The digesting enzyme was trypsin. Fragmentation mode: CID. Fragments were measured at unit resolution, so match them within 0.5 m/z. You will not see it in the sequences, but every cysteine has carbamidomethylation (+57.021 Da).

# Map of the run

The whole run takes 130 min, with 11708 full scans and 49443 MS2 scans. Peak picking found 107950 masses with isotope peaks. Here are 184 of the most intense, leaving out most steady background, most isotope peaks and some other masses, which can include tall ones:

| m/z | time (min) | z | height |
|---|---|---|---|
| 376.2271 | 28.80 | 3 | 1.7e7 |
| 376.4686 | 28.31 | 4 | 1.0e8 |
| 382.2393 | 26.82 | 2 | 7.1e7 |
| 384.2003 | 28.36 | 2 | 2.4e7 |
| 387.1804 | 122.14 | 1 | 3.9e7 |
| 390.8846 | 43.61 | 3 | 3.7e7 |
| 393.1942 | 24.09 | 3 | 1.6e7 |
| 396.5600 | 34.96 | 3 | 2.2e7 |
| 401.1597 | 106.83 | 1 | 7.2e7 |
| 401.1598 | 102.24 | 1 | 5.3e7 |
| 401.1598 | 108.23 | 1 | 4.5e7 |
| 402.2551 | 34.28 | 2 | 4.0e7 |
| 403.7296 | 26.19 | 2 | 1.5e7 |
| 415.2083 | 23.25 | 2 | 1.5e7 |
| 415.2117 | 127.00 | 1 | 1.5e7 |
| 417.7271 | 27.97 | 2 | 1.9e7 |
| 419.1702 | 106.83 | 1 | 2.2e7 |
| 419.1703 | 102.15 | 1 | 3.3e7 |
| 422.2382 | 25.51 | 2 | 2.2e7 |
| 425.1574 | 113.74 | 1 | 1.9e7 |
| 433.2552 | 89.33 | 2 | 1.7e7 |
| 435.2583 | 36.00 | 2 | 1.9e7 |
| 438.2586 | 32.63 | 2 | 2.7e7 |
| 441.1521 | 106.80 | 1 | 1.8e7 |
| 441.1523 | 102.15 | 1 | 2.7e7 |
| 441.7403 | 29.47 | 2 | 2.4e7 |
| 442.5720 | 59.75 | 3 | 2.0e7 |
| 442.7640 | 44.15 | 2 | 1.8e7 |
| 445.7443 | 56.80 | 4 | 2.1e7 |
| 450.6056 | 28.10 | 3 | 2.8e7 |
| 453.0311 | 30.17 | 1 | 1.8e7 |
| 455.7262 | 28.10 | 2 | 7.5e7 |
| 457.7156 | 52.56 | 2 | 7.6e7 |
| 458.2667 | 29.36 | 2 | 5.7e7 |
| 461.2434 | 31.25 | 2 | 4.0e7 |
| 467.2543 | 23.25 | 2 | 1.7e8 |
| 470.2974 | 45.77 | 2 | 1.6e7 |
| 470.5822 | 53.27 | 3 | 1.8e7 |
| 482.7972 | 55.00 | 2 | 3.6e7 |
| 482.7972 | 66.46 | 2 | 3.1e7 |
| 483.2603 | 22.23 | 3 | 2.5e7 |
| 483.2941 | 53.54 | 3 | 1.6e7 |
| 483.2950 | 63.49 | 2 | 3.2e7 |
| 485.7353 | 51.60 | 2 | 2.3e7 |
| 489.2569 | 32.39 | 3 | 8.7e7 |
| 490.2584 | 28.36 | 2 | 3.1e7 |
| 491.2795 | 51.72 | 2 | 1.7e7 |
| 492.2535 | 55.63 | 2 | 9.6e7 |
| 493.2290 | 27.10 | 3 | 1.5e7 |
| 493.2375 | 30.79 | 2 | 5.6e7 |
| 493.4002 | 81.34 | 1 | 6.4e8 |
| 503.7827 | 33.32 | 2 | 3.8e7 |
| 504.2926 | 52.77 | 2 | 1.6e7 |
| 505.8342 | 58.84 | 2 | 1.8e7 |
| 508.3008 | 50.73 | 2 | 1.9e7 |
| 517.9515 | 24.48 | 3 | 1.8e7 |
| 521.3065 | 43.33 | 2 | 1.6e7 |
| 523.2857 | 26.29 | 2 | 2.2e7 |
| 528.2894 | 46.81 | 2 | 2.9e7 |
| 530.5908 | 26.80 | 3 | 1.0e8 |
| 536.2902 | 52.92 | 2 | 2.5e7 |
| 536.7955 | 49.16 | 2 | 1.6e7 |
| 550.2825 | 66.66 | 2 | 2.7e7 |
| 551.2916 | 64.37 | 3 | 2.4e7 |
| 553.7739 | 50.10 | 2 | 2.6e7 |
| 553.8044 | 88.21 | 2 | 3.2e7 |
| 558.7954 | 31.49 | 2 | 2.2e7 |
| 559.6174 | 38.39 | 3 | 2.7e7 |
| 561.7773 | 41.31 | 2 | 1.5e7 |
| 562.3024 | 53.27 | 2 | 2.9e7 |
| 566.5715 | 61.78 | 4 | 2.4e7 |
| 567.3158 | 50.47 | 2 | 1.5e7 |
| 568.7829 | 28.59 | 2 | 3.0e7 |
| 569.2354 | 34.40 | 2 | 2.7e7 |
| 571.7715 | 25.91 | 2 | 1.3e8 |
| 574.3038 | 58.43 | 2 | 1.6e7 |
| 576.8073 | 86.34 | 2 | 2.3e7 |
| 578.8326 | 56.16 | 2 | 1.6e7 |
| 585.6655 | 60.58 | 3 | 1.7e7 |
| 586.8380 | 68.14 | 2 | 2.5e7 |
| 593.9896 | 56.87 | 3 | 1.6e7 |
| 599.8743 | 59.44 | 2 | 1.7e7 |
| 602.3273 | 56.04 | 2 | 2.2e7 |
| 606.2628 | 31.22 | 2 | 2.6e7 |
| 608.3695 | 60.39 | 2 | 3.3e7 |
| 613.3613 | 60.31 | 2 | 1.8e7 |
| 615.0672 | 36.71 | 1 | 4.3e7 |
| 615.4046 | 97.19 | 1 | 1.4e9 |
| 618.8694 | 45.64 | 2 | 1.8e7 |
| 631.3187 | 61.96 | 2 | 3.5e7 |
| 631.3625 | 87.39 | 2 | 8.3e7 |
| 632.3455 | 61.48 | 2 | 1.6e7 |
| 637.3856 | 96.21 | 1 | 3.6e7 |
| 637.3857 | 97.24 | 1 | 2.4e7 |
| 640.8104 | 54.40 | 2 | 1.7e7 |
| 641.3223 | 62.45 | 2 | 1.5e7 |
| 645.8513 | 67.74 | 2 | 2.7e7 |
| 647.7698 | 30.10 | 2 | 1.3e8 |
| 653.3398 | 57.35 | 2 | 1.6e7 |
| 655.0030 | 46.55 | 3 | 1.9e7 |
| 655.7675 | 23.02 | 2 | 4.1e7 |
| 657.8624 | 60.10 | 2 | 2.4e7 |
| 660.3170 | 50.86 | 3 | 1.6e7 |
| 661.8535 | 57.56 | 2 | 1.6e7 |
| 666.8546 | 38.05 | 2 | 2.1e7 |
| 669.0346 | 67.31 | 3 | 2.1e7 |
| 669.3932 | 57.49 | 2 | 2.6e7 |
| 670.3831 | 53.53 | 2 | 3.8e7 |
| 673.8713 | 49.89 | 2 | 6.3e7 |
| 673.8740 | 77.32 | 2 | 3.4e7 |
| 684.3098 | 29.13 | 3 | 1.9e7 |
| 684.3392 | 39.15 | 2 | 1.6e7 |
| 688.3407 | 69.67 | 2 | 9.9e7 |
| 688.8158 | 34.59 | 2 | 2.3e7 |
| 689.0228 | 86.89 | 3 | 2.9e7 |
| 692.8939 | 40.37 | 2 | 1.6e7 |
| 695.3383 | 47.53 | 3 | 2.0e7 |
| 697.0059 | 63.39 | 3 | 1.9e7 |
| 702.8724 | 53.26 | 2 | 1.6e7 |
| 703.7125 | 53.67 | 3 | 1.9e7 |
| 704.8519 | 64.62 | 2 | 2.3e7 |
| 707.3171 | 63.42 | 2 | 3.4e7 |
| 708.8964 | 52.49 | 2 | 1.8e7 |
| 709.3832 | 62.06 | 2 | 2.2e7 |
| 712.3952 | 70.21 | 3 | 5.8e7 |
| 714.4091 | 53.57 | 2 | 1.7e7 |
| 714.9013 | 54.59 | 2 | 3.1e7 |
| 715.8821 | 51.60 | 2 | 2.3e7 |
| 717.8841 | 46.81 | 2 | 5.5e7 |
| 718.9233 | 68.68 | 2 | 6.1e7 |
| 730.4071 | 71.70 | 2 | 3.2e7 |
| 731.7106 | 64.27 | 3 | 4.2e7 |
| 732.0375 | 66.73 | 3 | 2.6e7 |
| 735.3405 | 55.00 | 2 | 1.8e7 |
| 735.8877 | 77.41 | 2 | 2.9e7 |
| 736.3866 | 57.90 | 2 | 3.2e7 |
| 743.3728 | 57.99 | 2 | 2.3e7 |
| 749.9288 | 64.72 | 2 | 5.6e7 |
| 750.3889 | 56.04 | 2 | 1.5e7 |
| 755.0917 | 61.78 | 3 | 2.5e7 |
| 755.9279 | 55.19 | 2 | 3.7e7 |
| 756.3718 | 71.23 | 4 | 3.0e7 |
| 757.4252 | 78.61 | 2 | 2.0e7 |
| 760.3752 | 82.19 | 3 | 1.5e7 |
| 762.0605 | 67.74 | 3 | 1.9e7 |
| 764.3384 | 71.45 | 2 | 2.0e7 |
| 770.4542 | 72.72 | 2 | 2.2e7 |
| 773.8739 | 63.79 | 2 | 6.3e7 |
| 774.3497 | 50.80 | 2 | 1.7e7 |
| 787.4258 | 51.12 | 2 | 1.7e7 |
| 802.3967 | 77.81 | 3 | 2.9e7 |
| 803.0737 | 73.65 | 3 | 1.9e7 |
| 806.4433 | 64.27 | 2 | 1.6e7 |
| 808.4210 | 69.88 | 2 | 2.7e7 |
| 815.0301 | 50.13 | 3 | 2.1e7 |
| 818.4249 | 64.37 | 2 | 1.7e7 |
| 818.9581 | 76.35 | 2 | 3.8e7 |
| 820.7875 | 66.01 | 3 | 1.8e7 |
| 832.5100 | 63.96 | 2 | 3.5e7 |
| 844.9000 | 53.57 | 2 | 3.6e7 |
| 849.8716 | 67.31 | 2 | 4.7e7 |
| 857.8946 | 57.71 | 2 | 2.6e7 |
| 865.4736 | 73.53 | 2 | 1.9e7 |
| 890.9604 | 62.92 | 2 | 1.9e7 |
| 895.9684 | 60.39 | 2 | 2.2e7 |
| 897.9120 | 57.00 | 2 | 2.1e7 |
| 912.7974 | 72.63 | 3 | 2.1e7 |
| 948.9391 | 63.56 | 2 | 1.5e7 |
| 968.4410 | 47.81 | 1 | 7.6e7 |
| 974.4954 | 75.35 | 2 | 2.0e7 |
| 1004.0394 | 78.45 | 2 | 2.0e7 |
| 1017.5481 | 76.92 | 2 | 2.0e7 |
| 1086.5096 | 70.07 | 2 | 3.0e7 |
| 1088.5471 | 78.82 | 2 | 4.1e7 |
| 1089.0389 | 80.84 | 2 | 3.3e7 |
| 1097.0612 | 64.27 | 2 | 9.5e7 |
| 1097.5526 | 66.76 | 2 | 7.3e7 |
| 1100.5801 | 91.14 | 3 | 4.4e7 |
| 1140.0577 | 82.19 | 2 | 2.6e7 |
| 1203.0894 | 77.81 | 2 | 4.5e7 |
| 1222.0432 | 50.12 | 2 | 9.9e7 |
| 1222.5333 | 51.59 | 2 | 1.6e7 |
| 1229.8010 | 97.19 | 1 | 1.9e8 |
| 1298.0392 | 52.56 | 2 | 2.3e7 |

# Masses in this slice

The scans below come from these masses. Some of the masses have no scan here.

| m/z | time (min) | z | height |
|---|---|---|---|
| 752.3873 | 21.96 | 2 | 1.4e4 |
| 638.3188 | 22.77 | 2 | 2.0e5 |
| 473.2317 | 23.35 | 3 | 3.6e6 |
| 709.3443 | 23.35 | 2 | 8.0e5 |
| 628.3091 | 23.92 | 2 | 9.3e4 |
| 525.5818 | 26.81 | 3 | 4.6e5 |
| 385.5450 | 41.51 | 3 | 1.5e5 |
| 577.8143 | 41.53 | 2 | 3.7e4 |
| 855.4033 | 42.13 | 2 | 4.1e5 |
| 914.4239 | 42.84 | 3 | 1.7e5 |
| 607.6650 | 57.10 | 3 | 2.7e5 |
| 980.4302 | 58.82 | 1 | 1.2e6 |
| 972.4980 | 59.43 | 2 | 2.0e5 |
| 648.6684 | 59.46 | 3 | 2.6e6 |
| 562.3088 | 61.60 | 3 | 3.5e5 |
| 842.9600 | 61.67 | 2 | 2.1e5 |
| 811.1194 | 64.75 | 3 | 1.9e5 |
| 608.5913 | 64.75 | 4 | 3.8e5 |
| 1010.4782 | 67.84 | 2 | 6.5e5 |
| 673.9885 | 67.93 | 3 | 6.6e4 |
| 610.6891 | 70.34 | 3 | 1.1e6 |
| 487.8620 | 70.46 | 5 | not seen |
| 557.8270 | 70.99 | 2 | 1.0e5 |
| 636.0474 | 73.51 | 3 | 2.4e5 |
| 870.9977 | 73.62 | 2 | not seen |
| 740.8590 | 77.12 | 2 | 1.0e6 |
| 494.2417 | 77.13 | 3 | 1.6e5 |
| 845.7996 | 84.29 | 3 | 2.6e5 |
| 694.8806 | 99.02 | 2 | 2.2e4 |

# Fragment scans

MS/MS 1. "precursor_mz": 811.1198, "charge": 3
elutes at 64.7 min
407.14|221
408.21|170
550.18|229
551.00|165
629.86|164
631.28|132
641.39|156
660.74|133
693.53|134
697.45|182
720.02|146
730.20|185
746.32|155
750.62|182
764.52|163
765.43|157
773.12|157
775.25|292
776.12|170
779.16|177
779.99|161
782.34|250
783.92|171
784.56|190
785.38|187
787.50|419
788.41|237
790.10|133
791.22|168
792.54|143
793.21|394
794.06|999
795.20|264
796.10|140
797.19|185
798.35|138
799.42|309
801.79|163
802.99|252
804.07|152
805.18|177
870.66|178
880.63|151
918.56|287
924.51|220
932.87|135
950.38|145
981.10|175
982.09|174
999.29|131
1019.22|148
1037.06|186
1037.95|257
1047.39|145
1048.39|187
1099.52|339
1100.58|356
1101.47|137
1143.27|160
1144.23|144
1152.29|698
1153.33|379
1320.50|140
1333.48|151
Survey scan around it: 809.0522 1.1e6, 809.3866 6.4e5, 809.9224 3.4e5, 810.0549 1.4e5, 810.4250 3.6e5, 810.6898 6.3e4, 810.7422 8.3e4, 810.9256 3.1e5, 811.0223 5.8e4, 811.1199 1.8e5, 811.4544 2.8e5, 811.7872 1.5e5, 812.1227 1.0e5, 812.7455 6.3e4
Assignment: KNDLNSPMVLGYPSKPIGLFIK (confidence 99%)
Fragment ions: {"y3 +FIK": 407.14, "y7": 787.50, "y10 +PSK": 1099.52, "y16^2+": 880.63, "y18^2+ +NS": 981.10, "y19^2+ +L": 1037.95, "y21^2+ +ND": 1152.29, "b9": 999.29, "b21^2+ or y21-H2O^2+": 1143.27, "prec-H2O^3+": 805.18, "y7 M+1": 788.41}

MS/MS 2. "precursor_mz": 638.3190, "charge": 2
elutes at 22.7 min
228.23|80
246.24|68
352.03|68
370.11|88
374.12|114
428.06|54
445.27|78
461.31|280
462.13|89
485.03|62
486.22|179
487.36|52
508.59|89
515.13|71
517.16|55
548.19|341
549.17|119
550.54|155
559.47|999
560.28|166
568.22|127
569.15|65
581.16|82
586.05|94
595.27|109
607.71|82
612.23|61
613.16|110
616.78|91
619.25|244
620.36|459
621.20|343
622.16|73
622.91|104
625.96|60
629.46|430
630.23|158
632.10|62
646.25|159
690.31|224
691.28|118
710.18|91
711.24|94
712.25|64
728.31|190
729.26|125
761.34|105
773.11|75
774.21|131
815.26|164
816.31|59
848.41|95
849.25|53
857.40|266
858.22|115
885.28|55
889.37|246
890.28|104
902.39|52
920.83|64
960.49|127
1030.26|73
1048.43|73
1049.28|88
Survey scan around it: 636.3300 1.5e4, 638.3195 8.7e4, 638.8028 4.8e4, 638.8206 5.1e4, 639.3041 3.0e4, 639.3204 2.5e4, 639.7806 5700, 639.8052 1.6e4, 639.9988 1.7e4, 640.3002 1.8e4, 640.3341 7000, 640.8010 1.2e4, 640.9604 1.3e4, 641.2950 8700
Assignment: NIEASAAASSQAR (confidence 99%)
Fragment ions: {"y2 +AR": 246.24, "y3 +Q": 374.12, "y4 +S": 461.31, "y5 +S": 548.19, "y6 +A": 619.25, "y7 +A": 690.31, "y8 +A": 761.34, "y9 +S": 848.41, "y11 +EA": 1048.43, "y12^2+ +I": 581.16, "b4": 428.06, "b5 +S": 515.13, "b8 +AAA": 728.31, "b9 +S": 815.26, "b6-H2O": 568.22, "b8-NH3": 711.24, "b10-NH3": 885.28, "prec-H2O^2+": 629.46, "y4 M+1": 462.13, "y5 M+1": 549.17, "y7 M+1": 691.28, "b9 M+1": 816.31, "y9 M+1": 849.25}

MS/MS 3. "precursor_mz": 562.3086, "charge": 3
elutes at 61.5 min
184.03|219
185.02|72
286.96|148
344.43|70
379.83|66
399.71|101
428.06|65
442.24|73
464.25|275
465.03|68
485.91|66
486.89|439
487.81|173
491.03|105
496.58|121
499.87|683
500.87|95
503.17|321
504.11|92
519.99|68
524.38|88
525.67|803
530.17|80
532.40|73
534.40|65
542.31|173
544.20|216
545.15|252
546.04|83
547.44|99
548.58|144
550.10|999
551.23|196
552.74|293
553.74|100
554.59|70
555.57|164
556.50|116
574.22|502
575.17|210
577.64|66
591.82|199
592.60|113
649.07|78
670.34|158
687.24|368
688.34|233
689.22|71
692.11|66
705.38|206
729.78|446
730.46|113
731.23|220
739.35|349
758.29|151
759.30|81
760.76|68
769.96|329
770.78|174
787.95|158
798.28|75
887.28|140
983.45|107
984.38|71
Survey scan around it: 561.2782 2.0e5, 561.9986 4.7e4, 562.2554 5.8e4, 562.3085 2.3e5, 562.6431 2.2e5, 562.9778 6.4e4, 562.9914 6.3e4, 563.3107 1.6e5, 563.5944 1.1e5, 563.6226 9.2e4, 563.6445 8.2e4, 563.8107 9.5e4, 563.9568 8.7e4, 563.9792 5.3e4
Assignment: KVEAELQEALANLEK (confidence 99%)
Fragment ions: {"y4": 503.17, "y5 +A": 574.22, "y6 +L": 687.24, "y7 +A": 758.29, "y7^2+": 379.83, "y8 +E": 887.28, "y13^2+": 729.78, "b4": 428.06, "b6 +EL": 670.34, "b7 +Q": 798.28, "b7^2+": 399.71, "b8^2+ +E": 464.25, "b9^2+ +A": 499.87, "b11^2+ +LA": 591.82, "b12^2+ +N": 649.07, "b13^2+ +L": 705.38, "b14^2+ +E": 769.96, "b10-H2O^2+": 547.44, "y4 M+1": 504.11, "y5 M+1": 575.17, "y7 M+1": 759.30}

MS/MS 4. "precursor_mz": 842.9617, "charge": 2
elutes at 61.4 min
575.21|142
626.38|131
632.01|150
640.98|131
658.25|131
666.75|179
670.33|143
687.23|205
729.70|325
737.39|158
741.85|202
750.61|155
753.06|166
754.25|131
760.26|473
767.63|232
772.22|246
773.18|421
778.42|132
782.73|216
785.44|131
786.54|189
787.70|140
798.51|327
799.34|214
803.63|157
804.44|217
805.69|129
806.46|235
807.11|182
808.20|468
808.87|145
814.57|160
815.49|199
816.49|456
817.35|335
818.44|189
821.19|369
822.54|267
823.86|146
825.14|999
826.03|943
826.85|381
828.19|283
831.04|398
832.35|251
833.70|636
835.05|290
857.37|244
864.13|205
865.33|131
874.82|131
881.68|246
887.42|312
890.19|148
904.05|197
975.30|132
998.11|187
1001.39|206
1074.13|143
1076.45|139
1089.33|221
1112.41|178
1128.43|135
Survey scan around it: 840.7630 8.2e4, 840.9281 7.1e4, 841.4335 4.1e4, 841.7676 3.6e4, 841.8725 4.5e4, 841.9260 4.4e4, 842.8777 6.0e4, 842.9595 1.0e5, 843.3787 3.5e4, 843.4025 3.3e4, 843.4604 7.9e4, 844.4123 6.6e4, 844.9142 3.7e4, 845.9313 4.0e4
The same neutral mass as scan 3, in a different charge state and at about the same time. Shared peaks include that scan's b6, b7, y6, y8 and y13^2+.
Assignment: KVEAELQEALANLEK (confidence 90%)
Fragment ions: {"y6": 687.23, "y8 +EA": 887.42, "y10 +LQ": 1128.43, "y13^2+ +EAE": 729.70, "b6": 670.33, "b7 +Q": 798.51, "prec-H2O^2+": 833.70, "b7 M+1": 799.34}

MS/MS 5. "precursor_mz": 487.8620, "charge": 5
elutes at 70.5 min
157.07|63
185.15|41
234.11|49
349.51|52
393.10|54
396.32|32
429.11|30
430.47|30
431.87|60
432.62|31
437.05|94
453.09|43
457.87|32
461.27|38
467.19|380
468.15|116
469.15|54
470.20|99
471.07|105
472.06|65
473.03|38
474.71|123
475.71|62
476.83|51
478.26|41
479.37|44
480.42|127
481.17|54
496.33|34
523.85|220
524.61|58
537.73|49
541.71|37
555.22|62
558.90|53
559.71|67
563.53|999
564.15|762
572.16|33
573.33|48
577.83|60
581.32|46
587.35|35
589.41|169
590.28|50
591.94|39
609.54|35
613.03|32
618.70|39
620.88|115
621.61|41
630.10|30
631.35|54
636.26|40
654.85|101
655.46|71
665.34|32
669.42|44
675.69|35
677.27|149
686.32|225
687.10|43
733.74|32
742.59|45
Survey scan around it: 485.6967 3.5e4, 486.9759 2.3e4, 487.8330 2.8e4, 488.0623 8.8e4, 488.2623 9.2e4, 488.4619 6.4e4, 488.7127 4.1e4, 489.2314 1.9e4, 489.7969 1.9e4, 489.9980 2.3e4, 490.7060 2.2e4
Assignment: ALSQKEEDILMMLAAHVHLGTK (confidence 99%)
Fragment ions: {"y9^2+": 467.19, "y10^2+ +L": 523.85, "y11^2+ +M": 589.41, "y12^2+ +M": 654.85, "y12^3+": 437.05, "y13^3+ +L": 474.71, "b2 +AL": 185.15, "b10^2+": 564.15, "b11-H2O^2+": 620.88, "b12-H2O^2+": 686.32}

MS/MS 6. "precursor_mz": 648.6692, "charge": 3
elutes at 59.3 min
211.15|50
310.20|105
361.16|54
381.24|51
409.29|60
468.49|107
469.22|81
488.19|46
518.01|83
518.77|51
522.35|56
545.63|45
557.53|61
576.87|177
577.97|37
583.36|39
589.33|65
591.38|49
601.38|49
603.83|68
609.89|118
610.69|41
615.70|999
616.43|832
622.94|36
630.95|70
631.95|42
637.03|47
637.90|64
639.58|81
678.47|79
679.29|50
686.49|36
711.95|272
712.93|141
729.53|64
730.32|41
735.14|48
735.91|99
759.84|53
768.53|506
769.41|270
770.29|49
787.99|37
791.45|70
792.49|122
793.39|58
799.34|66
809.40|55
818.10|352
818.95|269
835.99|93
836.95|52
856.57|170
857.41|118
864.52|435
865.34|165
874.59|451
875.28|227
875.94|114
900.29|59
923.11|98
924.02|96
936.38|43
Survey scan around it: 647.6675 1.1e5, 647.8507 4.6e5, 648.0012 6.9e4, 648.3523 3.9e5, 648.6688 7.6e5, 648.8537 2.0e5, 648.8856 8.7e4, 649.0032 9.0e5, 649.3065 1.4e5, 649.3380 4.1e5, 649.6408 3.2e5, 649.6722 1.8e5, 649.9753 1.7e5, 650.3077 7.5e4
Assignment: VPLVLMNSFNTHDDTLK (confidence 99%)
Fragment ions: {"y3 +TLK": 361.16, "y5 +DD": 591.38, "y10^2+": 589.33, "y12^2+ +MN": 711.95, "y13^2+ +L": 768.53, "y14^2+ +V": 818.10, "y15^2+ +L": 874.59, "y16^2+ +P": 923.11, "y16^3+": 615.70, "b3 +VPL": 310.20, "b4 +V": 409.29, "b5 +L": 522.35, "b14^2+": 792.49}

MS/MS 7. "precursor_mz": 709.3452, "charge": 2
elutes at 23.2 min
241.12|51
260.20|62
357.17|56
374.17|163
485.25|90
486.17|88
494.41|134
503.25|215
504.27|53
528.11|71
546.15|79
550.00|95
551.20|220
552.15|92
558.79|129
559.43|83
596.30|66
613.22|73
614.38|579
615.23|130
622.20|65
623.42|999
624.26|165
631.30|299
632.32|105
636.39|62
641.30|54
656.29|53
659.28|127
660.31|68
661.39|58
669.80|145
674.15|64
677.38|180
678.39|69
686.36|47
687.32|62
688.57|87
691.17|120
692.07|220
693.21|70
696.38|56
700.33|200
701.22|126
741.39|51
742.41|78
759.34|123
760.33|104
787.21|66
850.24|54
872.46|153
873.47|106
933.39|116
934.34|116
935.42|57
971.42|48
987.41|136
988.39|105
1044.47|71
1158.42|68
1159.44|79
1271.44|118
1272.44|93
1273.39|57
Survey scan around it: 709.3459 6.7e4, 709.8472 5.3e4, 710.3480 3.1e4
Assignment: GDEEDLQKENIK (confidence 99%)
Fragment ions: {"y2 +IK": 260.20, "y3 +N": 374.17, "y4 +E": 503.25, "y5 +K": 631.30, "y6 +Q": 759.34, "y7 +L": 872.46, "y8 +D": 987.41, "y8^2+": 494.41, "y9^2+ +E": 558.79, "y10^2+ +E": 623.42, "b5": 546.15, "b6 +L": 659.28, "b7 +Q": 787.21, "b9 +KE": 1044.47, "b10 +N": 1158.42, "b11 +I": 1271.44, "y3-NH3": 357.17, "y5-H2O": 613.22, "y6-H2O": 741.39, "y6-NH3": 742.41, "b5-H2O": 528.11, "b6-H2O": 641.30, "y4-H2O or y8-H2O^2+": 485.25, "y10-H2O^2+ or y5-NH3": 614.38, "prec-H2O^2+": 700.33, "y4 M+1": 504.27, "y5 M+1": 632.32, "b6 M+1": 660.31, "y7 M+1": 873.47, "y8 M+1": 988.39, "b11 M+1": 1272.44}

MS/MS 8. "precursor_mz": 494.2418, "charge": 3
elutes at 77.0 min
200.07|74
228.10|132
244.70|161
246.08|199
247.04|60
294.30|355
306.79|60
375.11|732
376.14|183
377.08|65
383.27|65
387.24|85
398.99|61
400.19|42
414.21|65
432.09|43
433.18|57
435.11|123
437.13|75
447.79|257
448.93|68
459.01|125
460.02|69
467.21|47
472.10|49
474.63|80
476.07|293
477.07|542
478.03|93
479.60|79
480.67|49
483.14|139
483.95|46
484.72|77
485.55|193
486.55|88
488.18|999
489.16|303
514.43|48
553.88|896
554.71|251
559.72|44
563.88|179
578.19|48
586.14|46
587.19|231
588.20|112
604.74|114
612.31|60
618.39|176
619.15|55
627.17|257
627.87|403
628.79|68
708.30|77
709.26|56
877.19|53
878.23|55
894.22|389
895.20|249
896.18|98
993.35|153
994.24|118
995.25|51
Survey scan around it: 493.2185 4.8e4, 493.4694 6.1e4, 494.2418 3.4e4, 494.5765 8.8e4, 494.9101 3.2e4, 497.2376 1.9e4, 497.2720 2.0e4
Assignment: NLFSDMGEVLEAR (confidence 99%)
Fragment ions: {"y2 +AR": 246.08, "y4 +LE": 488.18, "y4^2+": 244.70, "y5 +V": 587.19, "y5^2+": 294.30, "y7^2+ +GE": 387.24, "y11^2+": 627.17, "b2 +NL": 228.10, "b6": 708.30, "b7^2+ +G": 383.27, "b8 +E": 894.22, "b8^2+": 447.79, "b9 +V": 993.35, "a2": 200.07, "y3 or b3": 375.11, "y10^2+ or b10^2+": 553.88, "b11^2+ or y11-H2O^2+": 618.39, "y4 M+1": 489.16, "y5 M+1": 588.20, "b8 M+1": 895.20, "b9 M+1": 994.24}

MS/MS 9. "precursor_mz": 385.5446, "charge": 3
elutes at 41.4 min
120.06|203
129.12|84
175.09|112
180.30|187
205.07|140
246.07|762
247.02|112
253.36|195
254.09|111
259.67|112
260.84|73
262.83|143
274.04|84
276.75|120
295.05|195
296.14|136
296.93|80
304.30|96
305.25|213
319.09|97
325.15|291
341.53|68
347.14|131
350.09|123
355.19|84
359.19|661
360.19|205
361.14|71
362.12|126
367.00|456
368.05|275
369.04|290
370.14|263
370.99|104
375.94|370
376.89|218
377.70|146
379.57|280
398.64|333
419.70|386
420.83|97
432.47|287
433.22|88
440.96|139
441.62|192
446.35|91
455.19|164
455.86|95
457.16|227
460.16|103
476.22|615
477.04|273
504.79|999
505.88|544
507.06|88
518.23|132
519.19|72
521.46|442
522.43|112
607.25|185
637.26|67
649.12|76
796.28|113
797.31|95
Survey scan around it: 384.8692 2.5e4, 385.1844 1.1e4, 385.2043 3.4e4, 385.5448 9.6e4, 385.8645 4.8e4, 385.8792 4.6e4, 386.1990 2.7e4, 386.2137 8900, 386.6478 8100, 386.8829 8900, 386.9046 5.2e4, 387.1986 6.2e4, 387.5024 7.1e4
Assignment: IKYEDFIAR (confidence 99%)
Fragment ions: {"y1 +R": 175.09, "y2 +A": 246.07, "y3 +I": 359.19, "y3^2+": 180.30, "y6^2+ +EDF": 375.94, "y7^2+ +Y": 457.16, "y8^2+ +K": 521.46, "b5": 649.12, "b5^2+": 325.15, "b6 +F": 796.28, "b6^2+": 398.64, "b7^2+ +I": 455.19, "Imm-F": 120.06, "y3 M+1": 360.19}

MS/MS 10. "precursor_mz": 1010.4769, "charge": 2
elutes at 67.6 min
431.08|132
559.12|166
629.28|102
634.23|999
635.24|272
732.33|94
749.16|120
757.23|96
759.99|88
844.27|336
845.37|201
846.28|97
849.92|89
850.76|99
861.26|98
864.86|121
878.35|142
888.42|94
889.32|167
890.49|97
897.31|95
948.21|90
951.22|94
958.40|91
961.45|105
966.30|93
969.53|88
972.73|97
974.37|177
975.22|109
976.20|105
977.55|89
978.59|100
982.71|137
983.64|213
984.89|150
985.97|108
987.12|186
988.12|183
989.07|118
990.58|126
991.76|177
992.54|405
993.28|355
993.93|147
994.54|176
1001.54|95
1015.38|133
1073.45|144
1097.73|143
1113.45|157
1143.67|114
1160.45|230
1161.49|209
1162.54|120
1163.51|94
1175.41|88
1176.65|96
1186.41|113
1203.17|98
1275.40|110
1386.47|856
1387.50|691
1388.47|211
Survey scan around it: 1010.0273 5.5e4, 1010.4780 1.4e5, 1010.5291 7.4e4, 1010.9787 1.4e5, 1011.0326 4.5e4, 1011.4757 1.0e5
Assignment: [+42.0106]-GSLMAGWDSPVKDPNFEK (confidence 99%)
Fragment ions: {"y5": 634.23, "y6 +D": 749.16, "y9 +PVK": 1073.45, "y10 +S": 1160.45, "y11 +D": 1275.40, "y13^2+ +GW": 759.99, "b4": 431.08, "b6 +AG": 559.12, "b13": 1386.47, "y8-H2O": 958.40, "prec-H2O^2+": 1001.54, "y5 M+1": 635.24, "y10 M+1": 1161.49, "b13 M+1": 1387.50}

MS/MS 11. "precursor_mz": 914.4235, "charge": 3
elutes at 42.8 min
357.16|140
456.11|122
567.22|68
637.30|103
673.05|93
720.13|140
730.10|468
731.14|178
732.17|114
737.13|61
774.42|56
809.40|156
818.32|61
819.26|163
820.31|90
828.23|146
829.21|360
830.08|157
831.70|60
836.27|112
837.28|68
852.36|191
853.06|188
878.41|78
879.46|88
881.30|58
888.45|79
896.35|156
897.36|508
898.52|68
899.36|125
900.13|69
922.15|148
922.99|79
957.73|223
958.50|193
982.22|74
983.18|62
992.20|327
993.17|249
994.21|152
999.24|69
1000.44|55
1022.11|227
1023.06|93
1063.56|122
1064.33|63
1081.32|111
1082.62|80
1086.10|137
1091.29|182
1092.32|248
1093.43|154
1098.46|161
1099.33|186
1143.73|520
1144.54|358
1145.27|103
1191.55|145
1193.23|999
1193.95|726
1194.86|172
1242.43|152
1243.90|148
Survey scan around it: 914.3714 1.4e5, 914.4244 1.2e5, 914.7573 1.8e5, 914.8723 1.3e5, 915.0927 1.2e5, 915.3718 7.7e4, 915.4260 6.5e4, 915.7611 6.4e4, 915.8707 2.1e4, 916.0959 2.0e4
Assignment: DAAVVDQEAPEASGEKYEYQAEVSR (confidence 99%)
Fragment ions: {"y7": 852.36, "y12^2+": 730.10, "y16^2+": 922.15, "y17^2+ +A": 957.73, "y18^2+ +E": 1022.11, "y19^2+ +Q": 1086.10, "y20^2+ +D": 1143.73, "y21^2+ +V": 1193.23, "y22^2+ +V": 1242.43, "y22^3+": 829.21, "b4": 357.16, "b5 +V": 456.11, "b8 +DQE": 828.23, "b9 +A": 899.36, "b20^2+": 1091.29}

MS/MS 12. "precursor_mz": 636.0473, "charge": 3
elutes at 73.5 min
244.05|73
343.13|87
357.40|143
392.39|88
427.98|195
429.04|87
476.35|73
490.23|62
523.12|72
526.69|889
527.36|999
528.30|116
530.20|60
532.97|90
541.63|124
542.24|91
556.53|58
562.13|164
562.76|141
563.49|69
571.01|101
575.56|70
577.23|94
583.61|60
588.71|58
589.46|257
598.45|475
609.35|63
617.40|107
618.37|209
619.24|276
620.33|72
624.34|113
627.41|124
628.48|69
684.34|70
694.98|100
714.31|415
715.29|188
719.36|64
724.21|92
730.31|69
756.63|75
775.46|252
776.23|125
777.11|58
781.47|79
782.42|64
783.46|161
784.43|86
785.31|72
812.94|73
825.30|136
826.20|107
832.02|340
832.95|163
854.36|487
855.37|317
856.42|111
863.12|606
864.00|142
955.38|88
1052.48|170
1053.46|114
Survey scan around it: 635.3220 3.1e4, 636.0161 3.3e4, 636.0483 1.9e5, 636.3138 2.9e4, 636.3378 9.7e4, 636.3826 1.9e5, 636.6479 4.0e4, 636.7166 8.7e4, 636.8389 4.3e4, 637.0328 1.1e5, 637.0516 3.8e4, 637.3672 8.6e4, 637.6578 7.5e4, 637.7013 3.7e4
Assignment: KTVLELVAPPQLVEELK (confidence 99%)
Fragment ions: {"y5": 617.40, "y6 +L": 730.31, "y8 +PQ": 955.38, "y9 +P": 1052.48, "y9^2+": 526.69, "y10^2+ +A": 562.13, "b6": 684.34, "b7 +V": 783.46, "b7^2+": 392.39, "b8 +A": 854.36, "b8^2+": 427.98, "b9^2+ +P": 476.35, "b11^2+ +PQ": 588.71, "b13^2+ +LV": 694.98, "b7 M+1": 784.43, "b8 M+1": 855.37, "y9 M+1": 1053.46}

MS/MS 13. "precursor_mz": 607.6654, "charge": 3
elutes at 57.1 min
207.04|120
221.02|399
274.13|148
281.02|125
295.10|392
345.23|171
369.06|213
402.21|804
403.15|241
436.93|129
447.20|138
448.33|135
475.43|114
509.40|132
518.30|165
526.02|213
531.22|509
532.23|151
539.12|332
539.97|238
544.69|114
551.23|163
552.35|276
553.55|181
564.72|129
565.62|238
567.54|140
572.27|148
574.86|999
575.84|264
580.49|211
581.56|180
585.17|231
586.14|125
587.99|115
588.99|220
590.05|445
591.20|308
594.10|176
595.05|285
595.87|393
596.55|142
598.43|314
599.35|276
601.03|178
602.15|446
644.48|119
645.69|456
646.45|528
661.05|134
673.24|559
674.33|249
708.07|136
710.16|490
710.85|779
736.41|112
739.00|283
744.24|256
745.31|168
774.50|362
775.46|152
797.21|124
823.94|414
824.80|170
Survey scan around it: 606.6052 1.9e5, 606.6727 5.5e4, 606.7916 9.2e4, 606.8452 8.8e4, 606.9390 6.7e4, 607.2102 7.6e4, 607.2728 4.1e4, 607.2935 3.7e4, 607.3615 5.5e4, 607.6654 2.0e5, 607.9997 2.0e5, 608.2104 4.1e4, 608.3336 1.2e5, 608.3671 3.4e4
Assignment: IAHLQAMLAQAAAEGAVR (confidence 99%)
Fragment ions: {"y2 +VR": 274.13, "y3 +A": 345.23, "y4 +G": 402.21, "y5 +E": 531.22, "y6 +A": 602.15, "y7 +A": 673.24, "y8 +A": 744.24, "y9^2+ +Q": 436.93, "b9^2+": 475.43, "b10^2+ +Q": 539.12, "b11^2+ +A": 574.86, "b13^2+ +AA": 645.69, "b14^2+ +E": 710.85, "b15^2+ +G": 739.00, "b16^2+ +A": 774.50, "b17^2+ +V": 823.94, "y6-NH3 or y12-H2O^2+": 585.17, "y4 M+1": 403.15, "y5 M+1": 532.23, "y7 M+1": 674.33}

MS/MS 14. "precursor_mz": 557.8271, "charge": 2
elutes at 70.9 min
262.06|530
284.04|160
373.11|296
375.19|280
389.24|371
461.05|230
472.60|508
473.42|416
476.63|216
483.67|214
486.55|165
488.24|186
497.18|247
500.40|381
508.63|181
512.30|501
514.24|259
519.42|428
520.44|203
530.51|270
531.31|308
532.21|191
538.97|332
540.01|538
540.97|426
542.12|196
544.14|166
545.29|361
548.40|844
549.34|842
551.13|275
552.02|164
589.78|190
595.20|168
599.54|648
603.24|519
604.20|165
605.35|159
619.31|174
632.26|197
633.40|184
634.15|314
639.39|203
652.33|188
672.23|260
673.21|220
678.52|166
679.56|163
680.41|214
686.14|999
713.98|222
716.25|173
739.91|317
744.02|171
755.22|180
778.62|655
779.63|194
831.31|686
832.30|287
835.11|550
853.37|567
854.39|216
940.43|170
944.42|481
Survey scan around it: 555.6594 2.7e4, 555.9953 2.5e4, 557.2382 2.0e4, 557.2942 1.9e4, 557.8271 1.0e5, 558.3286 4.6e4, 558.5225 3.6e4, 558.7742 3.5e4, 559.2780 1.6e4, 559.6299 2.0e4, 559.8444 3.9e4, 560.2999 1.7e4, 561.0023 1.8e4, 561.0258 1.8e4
Assignment: GIIDLDILSR (confidence 99%)
Fragment ions: {"y2 +SR": 262.06, "y3 +L": 375.19, "y4 +I": 488.24, "y5 +D": 603.24, "y6 +L": 716.25, "y7 +D": 831.31, "y8 +I": 944.42, "y8^2+": 472.60, "b3 +GII": 284.04, "b5 +DL": 512.30, "b8 +DIL": 853.37, "b9 +S": 940.43, "y5 M+1": 604.20, "y7 M+1": 832.30, "b8 M+1": 854.39}

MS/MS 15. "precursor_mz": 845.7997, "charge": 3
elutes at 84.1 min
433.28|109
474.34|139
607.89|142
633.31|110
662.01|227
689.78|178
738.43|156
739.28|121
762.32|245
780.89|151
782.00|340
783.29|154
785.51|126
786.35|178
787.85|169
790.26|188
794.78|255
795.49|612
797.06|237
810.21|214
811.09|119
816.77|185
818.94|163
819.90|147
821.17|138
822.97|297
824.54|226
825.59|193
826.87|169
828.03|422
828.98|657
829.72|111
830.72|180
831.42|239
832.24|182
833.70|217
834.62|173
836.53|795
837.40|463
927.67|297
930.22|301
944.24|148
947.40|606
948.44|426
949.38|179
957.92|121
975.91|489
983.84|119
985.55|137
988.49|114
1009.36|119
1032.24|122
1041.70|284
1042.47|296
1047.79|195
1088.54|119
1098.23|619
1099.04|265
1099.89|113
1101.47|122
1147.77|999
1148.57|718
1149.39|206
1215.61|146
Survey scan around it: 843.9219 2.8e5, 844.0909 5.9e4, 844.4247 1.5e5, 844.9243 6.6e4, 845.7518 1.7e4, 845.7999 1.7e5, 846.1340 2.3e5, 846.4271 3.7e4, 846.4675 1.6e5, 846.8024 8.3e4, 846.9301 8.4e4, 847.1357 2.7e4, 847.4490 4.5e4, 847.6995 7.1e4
Assignment: LQVLDLSSNHLTGPIPDFLSQIK (confidence 90%)
Fragment ions: {"y8": 947.40, "y11^2+ +GPI": 607.89, "y17^2+": 927.67, "y19^2+ +DL": 1041.70, "y20^2+ +L": 1098.23, "y21^2+ +V": 1147.77, "b13^2+": 689.78, "b14^2+ +P": 738.43, "y8 M+1": 948.44}

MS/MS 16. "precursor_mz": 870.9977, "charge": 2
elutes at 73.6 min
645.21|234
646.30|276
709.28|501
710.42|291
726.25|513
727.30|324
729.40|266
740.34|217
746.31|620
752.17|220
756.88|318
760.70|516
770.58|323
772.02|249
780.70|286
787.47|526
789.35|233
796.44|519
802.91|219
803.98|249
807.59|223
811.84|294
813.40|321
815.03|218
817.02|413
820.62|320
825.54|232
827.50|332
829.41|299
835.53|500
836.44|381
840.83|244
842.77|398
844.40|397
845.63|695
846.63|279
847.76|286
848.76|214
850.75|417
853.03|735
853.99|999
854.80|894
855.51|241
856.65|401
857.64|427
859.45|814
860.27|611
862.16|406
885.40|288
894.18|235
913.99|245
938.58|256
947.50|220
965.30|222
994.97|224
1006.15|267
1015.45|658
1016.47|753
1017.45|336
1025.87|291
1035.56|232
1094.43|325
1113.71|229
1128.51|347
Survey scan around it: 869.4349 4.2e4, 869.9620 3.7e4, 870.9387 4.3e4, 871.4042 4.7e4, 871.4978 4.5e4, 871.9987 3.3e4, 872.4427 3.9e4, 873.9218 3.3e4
Assignment: AGNVTGLIGVLNLEGSVK (confidence 90%)
Fragment ions: {"y7": 746.31, "y8 +L": 859.45, "y10 +GV": 1015.45, "y11 +I": 1128.51, "y17^2+": 835.53, "b8": 726.25, "prec-H2O^2+": 862.16}

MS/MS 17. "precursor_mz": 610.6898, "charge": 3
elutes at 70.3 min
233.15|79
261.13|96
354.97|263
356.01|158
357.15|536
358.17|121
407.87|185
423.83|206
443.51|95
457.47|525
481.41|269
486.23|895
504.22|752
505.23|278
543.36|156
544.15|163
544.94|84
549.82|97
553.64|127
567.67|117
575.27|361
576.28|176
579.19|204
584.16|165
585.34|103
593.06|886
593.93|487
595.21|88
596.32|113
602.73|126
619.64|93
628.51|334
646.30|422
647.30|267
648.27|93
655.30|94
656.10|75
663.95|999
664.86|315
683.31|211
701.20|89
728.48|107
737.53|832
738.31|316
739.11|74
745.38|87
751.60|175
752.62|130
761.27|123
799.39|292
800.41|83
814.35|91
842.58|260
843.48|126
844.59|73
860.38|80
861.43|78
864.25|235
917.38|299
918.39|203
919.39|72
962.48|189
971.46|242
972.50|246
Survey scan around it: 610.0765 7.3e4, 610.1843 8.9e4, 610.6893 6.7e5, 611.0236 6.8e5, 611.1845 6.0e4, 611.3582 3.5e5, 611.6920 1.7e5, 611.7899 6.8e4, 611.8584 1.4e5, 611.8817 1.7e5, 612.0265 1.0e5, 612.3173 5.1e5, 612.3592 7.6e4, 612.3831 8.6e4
Assignment: TKVPGIFAVGDVAAFPLK (confidence 99%)
Fragment ions: {"y3 +PLK": 357.15, "y4 +F": 504.22, "y5 +A": 575.27, "y6 +A": 646.30, "y7 +V": 745.38, "y8 +D": 860.38, "y9 +G": 917.38, "y11^2+ +AV": 544.15, "y15^2+": 751.60, "b6": 596.32, "b8 +FA": 814.35, "b8^2+": 407.87, "b9^2+ +V": 457.47, "b11^2+ +GD": 543.36, "b12^2+ +V": 593.06, "b13^2+ +A": 628.51, "b14^2+ +A": 663.95, "b15^2+ +F": 737.53, "b17^2+ +PL": 842.58, "b5-H2O^2+": 233.15, "y4-H2O or b10^2+": 486.23, "y3 M+1": 358.17, "y4 M+1": 505.23, "y5 M+1": 576.28, "y9 M+1": 918.39}

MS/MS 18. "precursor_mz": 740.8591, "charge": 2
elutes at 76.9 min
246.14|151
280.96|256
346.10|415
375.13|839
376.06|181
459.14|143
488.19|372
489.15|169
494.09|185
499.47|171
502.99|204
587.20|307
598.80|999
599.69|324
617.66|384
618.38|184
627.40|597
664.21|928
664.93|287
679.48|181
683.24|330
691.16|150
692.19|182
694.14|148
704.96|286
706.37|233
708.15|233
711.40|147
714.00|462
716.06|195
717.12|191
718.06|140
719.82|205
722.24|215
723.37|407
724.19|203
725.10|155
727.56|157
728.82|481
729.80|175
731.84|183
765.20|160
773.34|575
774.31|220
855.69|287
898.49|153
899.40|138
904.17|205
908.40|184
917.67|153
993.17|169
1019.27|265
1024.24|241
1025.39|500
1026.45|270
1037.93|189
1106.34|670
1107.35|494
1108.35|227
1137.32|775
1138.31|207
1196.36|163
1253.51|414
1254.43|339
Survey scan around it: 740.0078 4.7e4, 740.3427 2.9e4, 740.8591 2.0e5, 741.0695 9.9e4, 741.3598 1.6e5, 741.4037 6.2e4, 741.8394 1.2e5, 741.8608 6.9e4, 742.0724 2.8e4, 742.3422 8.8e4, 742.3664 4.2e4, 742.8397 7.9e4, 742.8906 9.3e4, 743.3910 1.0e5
The same neutral mass as scan 8, at another charge and at about the same time. Recurring here: scan 8's b6, y2, y4, y5 and y11^2+.
Assignment: NLFSDMGEVLEAR (confidence 99%)
Fragment ions: {"y2 +AR": 246.14, "y4 +LE": 488.19, "y5 +V": 587.20, "y7 +GE": 773.34, "y9 +DM": 1019.27, "y10 +S": 1106.34, "y11 +F": 1253.51, "y11^2+": 627.40, "b6": 708.15, "b7 +G": 765.20, "b6-NH3": 691.16, "y3 or b3": 375.13, "prec-H2O^2+": 731.84, "y7 M+1": 774.31, "y10 M+1": 1107.35, "y11 M+1": 1254.43}

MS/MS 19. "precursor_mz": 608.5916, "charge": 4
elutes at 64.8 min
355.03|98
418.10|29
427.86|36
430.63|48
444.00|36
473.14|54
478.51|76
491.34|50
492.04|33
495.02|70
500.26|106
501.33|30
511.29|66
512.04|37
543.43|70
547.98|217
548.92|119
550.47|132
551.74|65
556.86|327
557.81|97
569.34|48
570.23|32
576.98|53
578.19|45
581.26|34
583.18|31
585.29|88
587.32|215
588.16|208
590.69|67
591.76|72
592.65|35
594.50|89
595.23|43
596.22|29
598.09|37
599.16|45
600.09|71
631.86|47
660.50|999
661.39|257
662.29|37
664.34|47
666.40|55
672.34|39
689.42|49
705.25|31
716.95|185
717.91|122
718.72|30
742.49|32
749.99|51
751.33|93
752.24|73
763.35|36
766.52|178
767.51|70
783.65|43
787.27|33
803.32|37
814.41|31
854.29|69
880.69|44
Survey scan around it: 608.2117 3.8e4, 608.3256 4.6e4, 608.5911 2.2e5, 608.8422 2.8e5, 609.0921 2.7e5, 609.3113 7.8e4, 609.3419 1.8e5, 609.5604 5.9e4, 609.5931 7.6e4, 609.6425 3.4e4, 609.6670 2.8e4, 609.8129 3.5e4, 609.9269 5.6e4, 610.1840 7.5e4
Assignment: KNDLNSPMVLGYPSKPIGLFIK (confidence 99%)
Fragment ions: {"y10^2+": 550.47, "y12^2+ +GY": 660.50, "y13^2+ +L": 716.95, "y14^2+ +V": 766.52, "b6": 672.34, "b9^2+ +PMV": 500.26, "b10^2+ +L": 556.86, "b7-H2O": 751.33, "b5 or b11^2+": 585.29}

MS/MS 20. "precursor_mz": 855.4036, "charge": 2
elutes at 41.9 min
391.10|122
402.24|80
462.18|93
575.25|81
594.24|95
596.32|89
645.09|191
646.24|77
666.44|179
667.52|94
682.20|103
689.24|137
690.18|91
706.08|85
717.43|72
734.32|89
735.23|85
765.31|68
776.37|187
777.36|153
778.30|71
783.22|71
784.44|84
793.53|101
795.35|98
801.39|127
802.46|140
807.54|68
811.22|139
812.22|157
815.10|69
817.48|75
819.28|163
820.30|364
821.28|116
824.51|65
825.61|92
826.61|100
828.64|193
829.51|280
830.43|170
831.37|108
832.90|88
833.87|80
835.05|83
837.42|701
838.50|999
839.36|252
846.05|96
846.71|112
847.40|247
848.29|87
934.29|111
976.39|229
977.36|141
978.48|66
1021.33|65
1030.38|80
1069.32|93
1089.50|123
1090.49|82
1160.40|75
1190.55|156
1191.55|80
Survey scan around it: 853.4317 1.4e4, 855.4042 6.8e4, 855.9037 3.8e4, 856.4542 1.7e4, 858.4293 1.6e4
Assignment: YQEEALEASNLAESR (confidence 99%)
Fragment ions: {"y3 +ESR": 391.10, "y4 +A": 462.18, "y5 +L": 575.25, "y6 +N": 689.24, "y7 +S": 776.37, "y8 +A": 847.40, "y9 +E": 976.39, "y10 +L": 1089.50, "y11 +A": 1160.40, "b6": 734.32, "b8 +EA": 934.29, "b9 +S": 1021.33, "b6-NH3": 717.43, "y8 M+1": 848.29, "y9 M+1": 977.36, "y10 M+1": 1090.49}

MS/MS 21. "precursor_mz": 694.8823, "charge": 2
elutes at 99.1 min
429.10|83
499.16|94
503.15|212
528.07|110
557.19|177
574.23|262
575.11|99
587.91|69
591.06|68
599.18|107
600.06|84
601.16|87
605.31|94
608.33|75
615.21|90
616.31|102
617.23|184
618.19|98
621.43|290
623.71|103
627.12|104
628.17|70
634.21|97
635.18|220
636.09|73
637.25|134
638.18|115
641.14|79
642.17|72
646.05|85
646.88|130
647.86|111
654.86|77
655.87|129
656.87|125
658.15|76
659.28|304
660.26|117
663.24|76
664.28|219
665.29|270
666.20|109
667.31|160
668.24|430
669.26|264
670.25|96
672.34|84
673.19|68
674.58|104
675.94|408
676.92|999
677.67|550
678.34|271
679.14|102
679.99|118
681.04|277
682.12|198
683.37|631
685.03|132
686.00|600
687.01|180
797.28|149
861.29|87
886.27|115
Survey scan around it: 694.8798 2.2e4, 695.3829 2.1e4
Assignment: [+42.0106]-SWLVSSIANTLR (confidence 95%)
Fragment ions: {"y4": 503.15, "y5 +A": 574.23, "y8 +SSI": 861.29, "b3 +[+42.0106]-SWL": 429.10, "b4 +V": 528.07, "b5 +S": 615.21, "b8 +SIA": 886.27, "b7-H2O": 797.28, "prec-H2O^2+": 686.00, "y5 M+1": 575.11}

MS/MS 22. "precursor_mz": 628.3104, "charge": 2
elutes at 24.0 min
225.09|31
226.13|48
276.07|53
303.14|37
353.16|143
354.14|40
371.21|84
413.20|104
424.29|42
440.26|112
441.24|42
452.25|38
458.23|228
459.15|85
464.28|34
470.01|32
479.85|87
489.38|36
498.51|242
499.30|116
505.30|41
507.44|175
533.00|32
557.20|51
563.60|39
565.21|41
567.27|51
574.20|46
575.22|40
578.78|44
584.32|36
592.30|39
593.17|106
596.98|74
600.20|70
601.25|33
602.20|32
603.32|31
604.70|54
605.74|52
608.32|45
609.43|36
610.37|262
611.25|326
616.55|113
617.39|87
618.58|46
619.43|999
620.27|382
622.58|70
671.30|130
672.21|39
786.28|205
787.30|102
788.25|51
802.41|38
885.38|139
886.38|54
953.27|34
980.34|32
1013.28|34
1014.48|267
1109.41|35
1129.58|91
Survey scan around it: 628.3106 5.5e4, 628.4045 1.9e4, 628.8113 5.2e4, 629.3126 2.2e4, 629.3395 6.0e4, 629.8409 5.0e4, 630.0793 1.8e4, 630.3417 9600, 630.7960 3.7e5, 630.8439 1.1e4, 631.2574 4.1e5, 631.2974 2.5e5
Assignment: ELQVDACHGVK (confidence 99%)
Fragment ions: {"y3 +GVK": 303.14, "y4 +H": 440.26, "y5 +C": 600.20, "y6 +A": 671.30, "y7 +D": 786.28, "y8 +V": 885.38, "y9^2+ +Q": 507.44, "b3 +ELQ": 371.21, "b8": 953.27, "b10 +GV": 1109.41, "b2-H2O": 225.09, "b3-H2O": 353.16, "b4-H2O": 452.25, "b5-H2O": 567.27, "prec-H2O^2+": 619.43, "y4 M+1": 441.24, "y5 M+1": 601.25, "y6 M+1": 672.21, "y7 M+1": 787.30, "y8 M+1": 886.38}

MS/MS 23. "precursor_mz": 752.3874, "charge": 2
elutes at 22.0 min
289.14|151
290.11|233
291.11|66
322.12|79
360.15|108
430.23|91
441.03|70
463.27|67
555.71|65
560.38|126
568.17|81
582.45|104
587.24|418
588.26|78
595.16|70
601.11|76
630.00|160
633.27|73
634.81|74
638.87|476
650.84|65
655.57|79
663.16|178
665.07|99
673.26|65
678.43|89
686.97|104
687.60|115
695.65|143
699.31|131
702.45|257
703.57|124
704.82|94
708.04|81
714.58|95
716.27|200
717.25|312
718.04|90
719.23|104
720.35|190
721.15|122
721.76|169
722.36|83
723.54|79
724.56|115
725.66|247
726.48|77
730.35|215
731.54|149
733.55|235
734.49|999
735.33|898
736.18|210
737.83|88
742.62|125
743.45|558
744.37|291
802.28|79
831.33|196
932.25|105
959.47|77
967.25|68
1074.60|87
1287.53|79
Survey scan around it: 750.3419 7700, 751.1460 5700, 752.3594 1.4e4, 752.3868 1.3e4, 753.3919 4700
Assignment: LNSDDKETQLAAAK (confidence 99%)
Fragment ions: {"y3 +AAK": 289.14, "y4 +A": 360.15, "y6 +QL": 601.11, "y7 +T": 702.45, "y8 +E": 831.33, "y9 +K": 959.47, "y10 +D": 1074.60, "y11^2+ +D": 595.16, "y12^2+ +S": 638.87, "b4": 430.23, "b6 +DK": 673.26, "b7 +E": 802.28, "prec-H2O^2+": 743.45, "y7 M+1": 703.57}

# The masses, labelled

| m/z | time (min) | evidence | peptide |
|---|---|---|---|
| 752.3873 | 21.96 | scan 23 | LNSDDKETQLAAAK |
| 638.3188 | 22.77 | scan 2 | NIEASAAASSQAR |
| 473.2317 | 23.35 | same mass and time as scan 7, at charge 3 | GDEEDLQKENIK |
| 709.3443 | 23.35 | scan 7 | GDEEDLQKENIK |
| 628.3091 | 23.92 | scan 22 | ELQVDACHGVK |
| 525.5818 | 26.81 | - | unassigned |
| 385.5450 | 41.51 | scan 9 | IKYEDFIAR |
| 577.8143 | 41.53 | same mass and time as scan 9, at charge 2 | IKYEDFIAR |
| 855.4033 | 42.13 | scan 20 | YQEEALEASNLAESR |
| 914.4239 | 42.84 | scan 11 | DAAVVDQEAPEASGEKYEYQAEVSR |
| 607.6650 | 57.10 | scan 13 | IAHLQAMLAQAAAEGAVR |
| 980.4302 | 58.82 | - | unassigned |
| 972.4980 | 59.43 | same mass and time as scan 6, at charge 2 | VPLVLMNSFNTHDDTLK |
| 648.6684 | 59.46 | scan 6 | VPLVLMNSFNTHDDTLK |
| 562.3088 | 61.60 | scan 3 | KVEAELQEALANLEK |
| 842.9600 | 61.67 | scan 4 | KVEAELQEALANLEK |
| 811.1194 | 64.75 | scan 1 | KNDLNSPMVLGYPSKPIGLFIK |
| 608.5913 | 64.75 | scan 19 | KNDLNSPMVLGYPSKPIGLFIK |
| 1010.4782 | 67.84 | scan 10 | [+42.0106]-GSLMAGWDSPVKDPNFEK |
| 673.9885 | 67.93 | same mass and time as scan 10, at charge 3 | [+42.0106]-GSLMAGWDSPVKDPNFEK |
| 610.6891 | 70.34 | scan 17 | TKVPGIFAVGDVAAFPLK |
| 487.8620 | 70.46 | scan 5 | ALSQKEEDILMMLAAHVHLGTK |
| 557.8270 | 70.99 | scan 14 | GIIDLDILSR |
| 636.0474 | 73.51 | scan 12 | KTVLELVAPPQLVEELK |
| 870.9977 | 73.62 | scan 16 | AGNVTGLIGVLNLEGSVK |
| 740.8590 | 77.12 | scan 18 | NLFSDMGEVLEAR |
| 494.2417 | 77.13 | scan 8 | NLFSDMGEVLEAR |
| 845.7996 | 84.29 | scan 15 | LQVLDLSSNHLTGPIPDFLSQIK |
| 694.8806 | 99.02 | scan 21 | [+42.0106]-SWLVSSIANTLR |